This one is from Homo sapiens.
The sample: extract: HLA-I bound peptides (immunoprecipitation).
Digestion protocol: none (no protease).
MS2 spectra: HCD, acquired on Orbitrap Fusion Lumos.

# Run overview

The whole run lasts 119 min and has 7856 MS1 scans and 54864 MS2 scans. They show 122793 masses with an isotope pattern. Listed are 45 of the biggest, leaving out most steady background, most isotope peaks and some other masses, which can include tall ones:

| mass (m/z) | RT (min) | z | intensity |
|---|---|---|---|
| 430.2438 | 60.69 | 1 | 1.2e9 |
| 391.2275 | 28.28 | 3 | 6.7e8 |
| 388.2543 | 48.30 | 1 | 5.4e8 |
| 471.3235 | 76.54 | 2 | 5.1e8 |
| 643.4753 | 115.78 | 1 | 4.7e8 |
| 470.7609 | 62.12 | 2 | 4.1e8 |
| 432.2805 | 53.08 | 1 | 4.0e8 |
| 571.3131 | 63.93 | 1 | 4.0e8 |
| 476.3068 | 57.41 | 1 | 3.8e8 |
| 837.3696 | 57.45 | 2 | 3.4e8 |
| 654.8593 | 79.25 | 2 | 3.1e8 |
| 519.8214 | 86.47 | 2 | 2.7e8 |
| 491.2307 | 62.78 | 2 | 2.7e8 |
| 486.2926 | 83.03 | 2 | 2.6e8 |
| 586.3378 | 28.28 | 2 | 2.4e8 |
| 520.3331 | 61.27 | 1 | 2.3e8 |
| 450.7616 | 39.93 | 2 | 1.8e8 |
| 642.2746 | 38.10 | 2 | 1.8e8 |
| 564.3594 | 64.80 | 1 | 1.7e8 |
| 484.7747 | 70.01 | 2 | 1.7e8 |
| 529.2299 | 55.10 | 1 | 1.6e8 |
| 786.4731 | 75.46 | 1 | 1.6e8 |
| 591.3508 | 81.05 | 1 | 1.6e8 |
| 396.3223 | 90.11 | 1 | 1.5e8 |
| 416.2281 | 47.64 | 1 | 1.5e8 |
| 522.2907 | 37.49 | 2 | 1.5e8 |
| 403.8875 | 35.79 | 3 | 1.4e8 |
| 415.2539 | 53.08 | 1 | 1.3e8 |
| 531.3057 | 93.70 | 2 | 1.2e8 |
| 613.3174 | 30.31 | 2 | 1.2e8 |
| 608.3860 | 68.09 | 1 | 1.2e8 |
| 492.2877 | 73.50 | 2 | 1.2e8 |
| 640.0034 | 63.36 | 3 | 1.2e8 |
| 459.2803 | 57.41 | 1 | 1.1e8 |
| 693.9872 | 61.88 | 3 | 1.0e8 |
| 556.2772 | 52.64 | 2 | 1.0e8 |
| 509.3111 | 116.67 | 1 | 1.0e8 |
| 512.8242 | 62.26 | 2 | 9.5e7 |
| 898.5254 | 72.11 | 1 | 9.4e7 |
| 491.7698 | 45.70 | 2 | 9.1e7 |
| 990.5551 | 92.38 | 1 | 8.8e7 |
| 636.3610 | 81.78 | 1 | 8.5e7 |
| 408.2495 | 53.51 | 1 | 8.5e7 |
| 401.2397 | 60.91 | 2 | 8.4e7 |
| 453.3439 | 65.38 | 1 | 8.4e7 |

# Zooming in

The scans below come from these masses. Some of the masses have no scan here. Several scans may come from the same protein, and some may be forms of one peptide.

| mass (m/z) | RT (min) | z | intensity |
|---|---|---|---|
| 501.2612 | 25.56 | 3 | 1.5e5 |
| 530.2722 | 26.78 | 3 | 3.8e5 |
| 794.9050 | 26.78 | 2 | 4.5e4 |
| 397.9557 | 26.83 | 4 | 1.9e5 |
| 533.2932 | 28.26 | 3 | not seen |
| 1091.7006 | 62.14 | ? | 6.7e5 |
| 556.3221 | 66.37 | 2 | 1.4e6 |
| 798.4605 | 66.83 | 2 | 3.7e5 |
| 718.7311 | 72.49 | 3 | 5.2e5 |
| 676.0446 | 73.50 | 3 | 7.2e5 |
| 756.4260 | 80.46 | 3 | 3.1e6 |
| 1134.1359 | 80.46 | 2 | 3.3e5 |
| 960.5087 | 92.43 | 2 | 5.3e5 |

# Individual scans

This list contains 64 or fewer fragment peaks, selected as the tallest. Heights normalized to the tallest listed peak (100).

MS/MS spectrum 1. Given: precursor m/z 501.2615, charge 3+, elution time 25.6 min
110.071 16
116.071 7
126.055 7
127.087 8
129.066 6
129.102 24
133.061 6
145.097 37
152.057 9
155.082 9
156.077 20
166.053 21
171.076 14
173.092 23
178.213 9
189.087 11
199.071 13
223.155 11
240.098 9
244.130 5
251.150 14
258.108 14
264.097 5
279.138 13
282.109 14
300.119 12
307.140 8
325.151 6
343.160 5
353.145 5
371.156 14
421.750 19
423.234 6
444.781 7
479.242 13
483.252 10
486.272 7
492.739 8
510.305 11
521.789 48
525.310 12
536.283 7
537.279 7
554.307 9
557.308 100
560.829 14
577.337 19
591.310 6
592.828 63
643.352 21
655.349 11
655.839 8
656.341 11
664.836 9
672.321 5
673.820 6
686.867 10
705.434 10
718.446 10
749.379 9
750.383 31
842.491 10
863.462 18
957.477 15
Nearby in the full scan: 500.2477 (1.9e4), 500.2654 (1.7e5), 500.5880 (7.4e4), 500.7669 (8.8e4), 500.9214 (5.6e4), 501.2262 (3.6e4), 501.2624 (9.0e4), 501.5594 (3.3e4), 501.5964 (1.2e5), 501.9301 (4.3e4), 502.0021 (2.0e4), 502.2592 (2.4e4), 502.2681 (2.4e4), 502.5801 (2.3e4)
Annotation: 166.05 -> y1 +M[+15.9949], 279.14 -> y2 +I, 577.34 -> y5 +GKI, 705.43 -> y6 +K, 842.49 -> y7 +H, 421.75 -> y7++, 486.27 -> y8++ +E, 521.79 -> y9++ +A, 557.31 -> y10++ +A, 592.83 -> y11++ +A, 643.35 -> y12++ +T, 686.87 -> y13++ +S, 525.31 -> y10-CH4SO++, 560.83 -> y11-CH4SO++, 199.07 -> b2-H2O, 300.12 -> b3-H2O, 371.16 -> b4-H2O, 189.09 -> a2, 145.10 -> int(TA-CO), 155.08 -> int(TA-H2O), 173.09 -> int(TA), 244.13 -> int(TAA), 343.16 -> int(AAAE), 110.07 -> Imm-H
Peptide call: ESTAAAEHKGKIIM[+15.9949] (prob. 0.99)
Protein: Phosphoenolpyruvate carboxykinase [GTP], mitochondrial (PCK2, Q16822)

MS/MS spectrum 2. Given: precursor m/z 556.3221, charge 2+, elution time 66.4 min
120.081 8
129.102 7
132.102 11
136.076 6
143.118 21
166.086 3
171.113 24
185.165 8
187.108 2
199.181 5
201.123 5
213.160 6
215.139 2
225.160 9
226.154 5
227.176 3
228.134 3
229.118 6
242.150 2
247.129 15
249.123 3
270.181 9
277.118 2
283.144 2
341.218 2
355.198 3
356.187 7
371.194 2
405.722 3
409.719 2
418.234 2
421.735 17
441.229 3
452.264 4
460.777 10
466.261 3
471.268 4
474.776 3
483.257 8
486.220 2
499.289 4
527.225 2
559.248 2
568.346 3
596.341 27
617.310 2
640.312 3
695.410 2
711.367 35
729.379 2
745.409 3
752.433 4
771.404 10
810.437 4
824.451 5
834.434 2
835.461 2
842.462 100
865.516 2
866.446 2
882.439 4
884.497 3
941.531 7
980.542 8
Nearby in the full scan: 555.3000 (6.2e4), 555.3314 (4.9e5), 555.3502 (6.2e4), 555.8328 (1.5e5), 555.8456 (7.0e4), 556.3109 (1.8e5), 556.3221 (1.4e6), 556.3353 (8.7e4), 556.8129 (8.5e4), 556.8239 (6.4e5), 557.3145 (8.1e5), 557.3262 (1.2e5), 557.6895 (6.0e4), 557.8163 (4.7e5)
Annotation: 132.10 -> y1 +L, 247.13 -> y2 +D, 617.31 -> y6, 745.41 -> y7 +K, 842.46 -> y8 +P, 421.74 -> y8++, 941.53 -> y9 +V, 471.27 -> y9++, 171.11 -> b2 +GL, 270.18 -> b3 +V, 752.43 -> b8, 865.52 -> b9 +L, 980.54 -> b10 +D, 229.12 -> y2-H2O, 824.45 -> y8-H2O, 143.12 -> a2, 185.17 -> int(LV-CO), 213.16 -> int(LV), 226.15 -> int(PK), 242.15 -> int(GAL), 355.20 -> int(PKE), 371.19 -> int(EGAL), 483.26 -> int(PKEGA), 596.34 -> int(PKEGAL)
Peptide call: GLVPKEGALDL (prob. 0.99)
Protein: Phosphoenolpyruvate carboxykinase [GTP], mitochondrial (PCK2, Q16822)

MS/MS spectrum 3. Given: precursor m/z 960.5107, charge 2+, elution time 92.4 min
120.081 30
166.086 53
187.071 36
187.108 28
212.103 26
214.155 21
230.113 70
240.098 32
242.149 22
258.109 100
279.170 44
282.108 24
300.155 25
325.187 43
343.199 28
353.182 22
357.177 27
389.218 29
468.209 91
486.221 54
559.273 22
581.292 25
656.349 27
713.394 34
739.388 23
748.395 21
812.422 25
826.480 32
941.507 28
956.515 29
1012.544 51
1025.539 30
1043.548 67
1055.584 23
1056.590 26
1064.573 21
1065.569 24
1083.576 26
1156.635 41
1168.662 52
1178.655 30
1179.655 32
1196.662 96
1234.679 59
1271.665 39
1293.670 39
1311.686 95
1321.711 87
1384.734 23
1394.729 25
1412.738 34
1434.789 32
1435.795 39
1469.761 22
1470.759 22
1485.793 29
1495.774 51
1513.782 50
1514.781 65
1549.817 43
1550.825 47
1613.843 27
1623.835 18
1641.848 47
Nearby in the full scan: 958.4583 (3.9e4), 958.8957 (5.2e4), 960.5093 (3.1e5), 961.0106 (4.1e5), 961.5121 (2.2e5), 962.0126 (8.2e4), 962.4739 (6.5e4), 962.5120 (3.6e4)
Annotation: 166.09 -> y1 +F, 279.17 -> y2 +L, 1064.57 -> y9, 1234.68 -> y11 +GL, 1321.71 -> y12 +S, 1434.79 -> y13 +L, 1549.82 -> y14 +D, 187.07 -> b2 +EG, 258.11 -> b3 +A, 486.22 -> b5 +LD, 1012.54 -> b10, 1083.58 -> b11 +A, 1196.66 -> b12 +I, 1311.69 -> b13 +D, 656.35 -> b13++, 1412.74 -> b14 +T, 1513.78 -> b15 +T, 1641.85 -> b16 +Q, 389.22 -> y3-H2O, 240.10 -> b3-H2O, 353.18 -> b4-H2O, 468.21 -> b5-H2O, 581.29 -> b6-H2O, 1065.57 -> b11-H2O, 1178.66 -> b12-H2O, 1293.67 -> b13-H2O, 1394.73 -> b14-H2O, 1495.77 -> b15-H2O, 748.40 -> b15-H2O++, 1623.84 -> b16-H2O, 812.42 -> b16-H2O++, 230.11 -> a3, 1055.58 -> a11, 1168.66 -> a12, 1384.73 -> a14, 1485.79 -> a15, 1613.84 -> a16, 214.16 -> int(QL-CO), 242.15 -> int(QL), 300.16 -> int(ALD), 325.19 -> int(TQL-H2O), 343.20 -> int(TQL), 357.18 -> int(GALD), 120.08 -> Imm-F, 1056.59 -> a11 13C, 1179.66 -> b12-H2O 13C, 1435.80 -> y13 13C, 1514.78 -> b15 13C, 1550.83 -> y14 13C
Peptide call: EGALDLSGLRAIDTTQLF (prob. 0.99)
Protein: Phosphoenolpyruvate carboxykinase [GTP], mitochondrial (PCK2, Q16822)

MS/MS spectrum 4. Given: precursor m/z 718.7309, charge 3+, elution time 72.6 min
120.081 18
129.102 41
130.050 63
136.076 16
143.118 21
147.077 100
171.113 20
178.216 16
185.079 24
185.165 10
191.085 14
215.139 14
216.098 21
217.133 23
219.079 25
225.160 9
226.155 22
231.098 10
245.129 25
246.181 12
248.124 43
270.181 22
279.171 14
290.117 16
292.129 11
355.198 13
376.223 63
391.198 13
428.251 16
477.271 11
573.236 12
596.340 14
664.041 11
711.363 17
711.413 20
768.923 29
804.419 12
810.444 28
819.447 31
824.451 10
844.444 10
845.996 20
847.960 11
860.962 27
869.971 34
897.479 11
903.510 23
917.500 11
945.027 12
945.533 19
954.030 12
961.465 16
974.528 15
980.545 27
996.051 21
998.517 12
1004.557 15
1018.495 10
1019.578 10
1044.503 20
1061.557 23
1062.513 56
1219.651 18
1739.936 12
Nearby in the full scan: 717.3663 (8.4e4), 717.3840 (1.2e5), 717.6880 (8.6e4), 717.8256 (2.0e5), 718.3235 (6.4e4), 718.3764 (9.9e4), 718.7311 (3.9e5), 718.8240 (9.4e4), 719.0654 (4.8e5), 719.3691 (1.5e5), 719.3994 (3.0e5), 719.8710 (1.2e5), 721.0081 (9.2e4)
Compared with scan 2, this peptide measures about 1042.54 Da heavier. Recurring here: scan 2's b2, b3 and b10.
Annotation: 147.08 -> y1 +Q, 248.12 -> y2 +T, 804.42 -> y7, 917.50 -> y8 +L, 974.53 -> y9 +G, 1061.56 -> y10 +S, 171.11 -> b2 +GL, 270.18 -> b3 +V, 980.55 -> b10, 846.00 -> b17++, 903.51 -> b18++ +D, 954.03 -> b19++ +T, 1004.56 -> b20++ +T, 130.05 -> y1-NH3, 231.10 -> y2-NH3, 945.03 -> b19-H2O++, 996.05 -> b20-NH3++, 143.12 -> a2, 355.20 -> int(PKE), 596.34 -> int(PKEGAL), 945.53 -> b19-H2O++ 13C
Peptide call: GLVPKEGALDLSGLRAIDTTQ (prob. 0.99)
Protein: Phosphoenolpyruvate carboxykinase [GTP], mitochondrial (PCK2, Q16822)

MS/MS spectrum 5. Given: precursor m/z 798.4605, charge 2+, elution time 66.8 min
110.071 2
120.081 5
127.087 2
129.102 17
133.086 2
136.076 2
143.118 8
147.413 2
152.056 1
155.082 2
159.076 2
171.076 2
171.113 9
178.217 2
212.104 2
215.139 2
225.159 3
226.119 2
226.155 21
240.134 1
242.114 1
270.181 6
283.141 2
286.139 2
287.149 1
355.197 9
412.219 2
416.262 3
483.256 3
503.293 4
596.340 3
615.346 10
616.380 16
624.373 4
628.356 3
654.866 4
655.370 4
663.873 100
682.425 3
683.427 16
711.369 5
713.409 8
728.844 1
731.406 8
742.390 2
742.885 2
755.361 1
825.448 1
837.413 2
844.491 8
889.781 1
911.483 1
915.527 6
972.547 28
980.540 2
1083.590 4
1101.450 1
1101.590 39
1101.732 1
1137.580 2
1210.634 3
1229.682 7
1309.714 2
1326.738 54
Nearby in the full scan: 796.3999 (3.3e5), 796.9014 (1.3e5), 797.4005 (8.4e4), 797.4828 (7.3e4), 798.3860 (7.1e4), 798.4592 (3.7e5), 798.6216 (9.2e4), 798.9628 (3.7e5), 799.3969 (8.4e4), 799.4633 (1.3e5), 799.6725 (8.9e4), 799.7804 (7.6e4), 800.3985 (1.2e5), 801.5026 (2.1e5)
Compared with scan 2, this peptide measures about 484.28 Da heavier. Shared peaks include that scan's b2, b3 and b10. Moved by the same mass: that scan's y1 to 616.38 (y6 here), y2 to 731.41 (y7 here), y6 to 1101.59 (y11 here), y7 to 1229.68 (y12 here), y8 to 1326.74 (y13 here).
Annotation: 416.26 -> y4, 503.29 -> y5 +S, 616.38 -> y6 +L, 731.41 -> y7 +D, 844.49 -> y8 +L, 915.53 -> y9 +A, 972.55 -> y10 +G, 1101.59 -> y11 +E, 1229.68 -> y12 +K, 615.35 -> y12++, 1326.74 -> y13 +P, 663.87 -> y13++, 713.41 -> y14++ +V, 171.11 -> b2 +GL, 270.18 -> b3 +V, 624.37 -> b6 +PKE, 980.54 -> b10, 1309.71 -> y13-NH3, 654.87 -> y13-H2O++, 143.12 -> a2, 226.16 -> int(PK), 355.20 -> int(PKE), 412.22 -> int(PKEG), 483.26 -> int(PKEGA), 596.34 -> int(PKEGAL), 655.37 -> y13-H2O++ 13C
Peptide call: GLVPKEGALDLSGLRA (prob. 0.99)
Protein: Phosphoenolpyruvate carboxykinase [GTP], mitochondrial (PCK2, Q16822)

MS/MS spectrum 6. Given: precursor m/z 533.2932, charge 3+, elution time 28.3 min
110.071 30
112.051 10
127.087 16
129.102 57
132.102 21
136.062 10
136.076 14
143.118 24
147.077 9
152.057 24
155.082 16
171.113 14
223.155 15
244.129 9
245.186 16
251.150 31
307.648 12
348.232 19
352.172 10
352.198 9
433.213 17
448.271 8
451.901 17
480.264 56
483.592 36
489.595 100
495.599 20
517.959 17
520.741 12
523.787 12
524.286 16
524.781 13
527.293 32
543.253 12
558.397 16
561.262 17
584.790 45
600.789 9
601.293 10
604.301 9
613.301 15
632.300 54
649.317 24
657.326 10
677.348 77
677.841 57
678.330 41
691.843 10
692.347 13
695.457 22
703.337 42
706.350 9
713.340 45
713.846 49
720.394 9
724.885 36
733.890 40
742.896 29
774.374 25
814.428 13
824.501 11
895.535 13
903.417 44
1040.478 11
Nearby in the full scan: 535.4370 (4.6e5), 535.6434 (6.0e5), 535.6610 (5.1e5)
Annotation: 132.10 -> y1 +I, 245.19 -> y2 +I, 558.40 -> y5 +KGK, 695.46 -> y6 +H, 348.23 -> y6++, 824.50 -> y7 +E, 895.54 -> y8 +A, 448.27 -> y8++, 561.26 -> b5, 632.30 -> b6 +A, 703.34 -> b7 +A, 352.17 -> b7++, 774.37 -> b8 +A, 903.42 -> b9 +E, 1040.48 -> b10 +H, 520.74 -> b10++, 584.79 -> b11++ +K, 613.30 -> b12++ +G, 677.35 -> b13++ +K, 733.89 -> b14++ +I, 543.25 -> b5-H2O, 307.65 -> b6-H2O++, 724.89 -> b14-H2O++, 604.30 -> a6, 527.29 -> p-H2O+++, 244.13 -> int(TAA), 110.07 -> Imm-H
Peptide call: RSESTAAAEHKGKII (prob. 0.99)
Protein: Phosphoenolpyruvate carboxykinase [GTP], mitochondrial (PCK2, Q16822)

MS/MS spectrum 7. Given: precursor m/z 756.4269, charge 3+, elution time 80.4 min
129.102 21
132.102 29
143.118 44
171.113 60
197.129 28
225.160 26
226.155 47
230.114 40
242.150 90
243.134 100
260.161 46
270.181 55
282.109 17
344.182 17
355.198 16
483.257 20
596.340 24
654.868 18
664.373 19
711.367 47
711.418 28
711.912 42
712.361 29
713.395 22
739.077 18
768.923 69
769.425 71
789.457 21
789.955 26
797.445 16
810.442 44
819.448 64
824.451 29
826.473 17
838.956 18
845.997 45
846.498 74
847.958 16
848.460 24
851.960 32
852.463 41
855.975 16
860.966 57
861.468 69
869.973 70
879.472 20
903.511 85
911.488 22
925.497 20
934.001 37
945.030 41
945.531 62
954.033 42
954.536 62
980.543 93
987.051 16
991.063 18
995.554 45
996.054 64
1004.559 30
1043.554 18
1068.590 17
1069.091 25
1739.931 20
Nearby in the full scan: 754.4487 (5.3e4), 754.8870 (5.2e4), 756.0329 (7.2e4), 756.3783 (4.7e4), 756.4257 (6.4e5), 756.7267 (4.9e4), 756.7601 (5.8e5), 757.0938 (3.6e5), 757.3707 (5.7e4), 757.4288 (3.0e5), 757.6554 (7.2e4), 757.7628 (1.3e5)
Against scan 4, this peptide measures about 113.09 Da heavier. Shared peaks include scan 4's b2, b3, b10, b17++, b18++, b19++ and b20++. Moved by the same mass: that scan's y1 to 260.16 (y2 here).
Annotation: 132.10 -> y1 +L, 260.16 -> y2 +Q, 171.11 -> b2 +GL, 270.18 -> b3 +V, 980.54 -> b10, 789.46 -> b16++, 846.00 -> b17++ +I, 903.51 -> b18++ +D, 954.03 -> b19++ +T, 1004.56 -> b20++ +T, 1068.59 -> b21++ +Q, 242.15 -> y2-H2O, 243.13 -> y2-NH3, 344.18 -> y3-NH3, 664.37 -> b7-NH3, 945.03 -> b19-H2O++, 995.55 -> b20-H2O++, 996.05 -> b20-NH3++, 143.12 -> a2, 355.20 -> int(PKE), 483.26 -> int(PKEGA), 596.34 -> int(PKEGAL), 789.96 -> b16++ 13C, 846.50 -> b17++ 13C, 945.53 -> b19-H2O++ 13C, 954.54 -> b19++ 13C, 1069.09 -> b21++ 13C
Peptide call: GLVPKEGALDLSGLRAIDTTQL (prob. 0.90)
Protein: Phosphoenolpyruvate carboxykinase [GTP], mitochondrial (PCK2, Q16822)

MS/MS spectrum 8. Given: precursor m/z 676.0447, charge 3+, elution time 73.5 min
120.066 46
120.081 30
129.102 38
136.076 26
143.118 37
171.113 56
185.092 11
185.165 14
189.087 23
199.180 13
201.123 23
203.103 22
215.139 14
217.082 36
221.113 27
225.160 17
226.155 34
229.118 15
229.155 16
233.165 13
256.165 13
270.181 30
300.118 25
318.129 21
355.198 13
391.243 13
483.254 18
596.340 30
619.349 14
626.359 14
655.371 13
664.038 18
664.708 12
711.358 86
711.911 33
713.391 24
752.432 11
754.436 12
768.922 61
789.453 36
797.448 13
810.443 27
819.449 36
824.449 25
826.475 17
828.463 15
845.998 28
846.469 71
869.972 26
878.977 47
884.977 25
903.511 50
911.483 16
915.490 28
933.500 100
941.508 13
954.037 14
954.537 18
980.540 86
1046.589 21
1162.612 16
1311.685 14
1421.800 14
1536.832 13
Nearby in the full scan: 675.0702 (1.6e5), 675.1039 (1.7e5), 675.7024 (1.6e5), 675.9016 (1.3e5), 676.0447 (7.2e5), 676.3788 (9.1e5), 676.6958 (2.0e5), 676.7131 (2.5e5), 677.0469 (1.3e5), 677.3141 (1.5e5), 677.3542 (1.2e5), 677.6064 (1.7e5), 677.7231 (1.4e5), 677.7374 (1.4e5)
Against scan 4, the neutral mass is about 128.06 Da lighter. Recurring here: scan 4's b2, b3, b10, b17++, b18++ and b19++. Shifted by that mass: that scan's y2 to 120.07 (y1 here), y8 to 789.45 (y7 here), y9 to 846.47 (y8 here), y10 to 933.50 (y9 here).
Annotation: 120.07 -> y1 +T, 221.11 -> y2 +T, 789.45 -> y7, 846.47 -> y8 +G, 933.50 -> y9 +S, 1046.59 -> y10 +L, 878.98 -> y17++, 171.11 -> b2 +GL, 270.18 -> b3 +V, 752.43 -> b8, 980.54 -> b10 +LD, 619.35 -> b13++ +LSG, 846.00 -> b17++, 903.51 -> b18++ +D, 954.04 -> b19++ +T, 203.10 -> y2-H2O, 318.13 -> y3-H2O, 828.46 -> y8-H2O, 915.49 -> y9-H2O, 869.97 -> y17-H2O++, 143.12 -> a2, 189.09 -> int(DT-CO), 201.12 -> int(LS), 217.08 -> int(DT), 226.16 -> int(PK), 229.12 -> int(LD), 355.20 -> int(PKE), 483.25 -> int(PKEGA), 596.34 -> int(PKEGAL), 954.54 -> b19++ 13C
Peptide call: GLVPKEGALDLSGLRAIDTT (prob. 0.99)
Protein: Phosphoenolpyruvate carboxykinase [GTP], mitochondrial (PCK2, Q16822)

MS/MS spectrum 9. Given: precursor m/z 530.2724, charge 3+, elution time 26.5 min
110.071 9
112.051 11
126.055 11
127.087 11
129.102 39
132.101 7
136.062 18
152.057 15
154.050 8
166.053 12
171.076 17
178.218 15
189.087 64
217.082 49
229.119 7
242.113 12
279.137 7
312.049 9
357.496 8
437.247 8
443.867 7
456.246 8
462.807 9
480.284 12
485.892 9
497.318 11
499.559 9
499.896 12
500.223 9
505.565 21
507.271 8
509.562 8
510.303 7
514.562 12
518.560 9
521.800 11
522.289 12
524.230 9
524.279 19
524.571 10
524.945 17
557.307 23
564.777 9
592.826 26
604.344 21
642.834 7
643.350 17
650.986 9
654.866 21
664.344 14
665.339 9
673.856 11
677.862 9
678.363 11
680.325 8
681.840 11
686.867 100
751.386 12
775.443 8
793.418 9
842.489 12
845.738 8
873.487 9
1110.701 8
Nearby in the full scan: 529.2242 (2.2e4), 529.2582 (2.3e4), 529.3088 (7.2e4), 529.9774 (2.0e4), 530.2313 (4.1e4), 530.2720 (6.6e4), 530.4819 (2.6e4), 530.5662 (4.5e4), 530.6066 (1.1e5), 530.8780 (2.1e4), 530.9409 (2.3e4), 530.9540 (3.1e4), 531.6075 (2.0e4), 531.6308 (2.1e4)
Compared with scan 1, this peptide measures about 87.03 Da heavier. Recurring here: that scan's y1, y2, y7, y10++, y11++, y12++ and y13++.
Annotation: 166.05 -> y1 +M[+15.9949], 279.14 -> y2 +I, 842.49 -> y7, 557.31 -> y10++ +AAE, 592.83 -> y11++ +A, 643.35 -> y12++ +T, 686.87 -> y13++ +S, 751.39 -> y14++ +E, 217.08 -> b2 +SE, 654.87 -> y13-CH4SO++, 677.86 -> y13-H2O++, 189.09 -> a2, 110.07 -> Imm-H, 678.36 -> y13-H2O++ 13C
Peptide call: SESTAAAEHKGKIIM[+15.9949] (prob. 0.99)
Protein: Phosphoenolpyruvate carboxykinase [GTP], mitochondrial (PCK2, Q16822)

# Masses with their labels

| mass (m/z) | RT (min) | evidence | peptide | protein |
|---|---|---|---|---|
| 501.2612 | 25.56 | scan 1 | ESTAAAEHKGKIIM[+15.9949] | PCK2 |
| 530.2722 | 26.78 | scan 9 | SESTAAAEHKGKIIM[+15.9949] | PCK2 |
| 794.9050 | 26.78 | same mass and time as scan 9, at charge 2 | SESTAAAEHKGKIIM[+15.9949] | PCK2 |
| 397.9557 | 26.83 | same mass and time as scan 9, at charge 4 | SESTAAAEHKGKIIM[+15.9949] | PCK2 |
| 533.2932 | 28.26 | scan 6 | RSESTAAAEHKGKII | PCK2 |
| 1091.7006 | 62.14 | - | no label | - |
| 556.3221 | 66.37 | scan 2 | GLVPKEGALDL | PCK2 |
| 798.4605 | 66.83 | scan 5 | GLVPKEGALDLSGLRA | PCK2 |
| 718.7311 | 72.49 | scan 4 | GLVPKEGALDLSGLRAIDTTQ | PCK2 |
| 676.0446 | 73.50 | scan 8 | GLVPKEGALDLSGLRAIDTT | PCK2 |
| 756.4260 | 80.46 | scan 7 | GLVPKEGALDLSGLRAIDTTQL | PCK2 |
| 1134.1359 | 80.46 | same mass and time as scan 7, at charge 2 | GLVPKEGALDLSGLRAIDTTQL | PCK2 |
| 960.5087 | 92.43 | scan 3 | EGALDLSGLRAIDTTQLF | PCK2 |

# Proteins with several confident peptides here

- Scans 1, 2, 3, 4, 5, 6, 7, 8 and 9: 9 peptides of Phosphoenolpyruvate carboxykinase [GTP], mitochondrial (PCK2, Q16822). These scans cover residues 479-494 and 574-596 of its 640 residues.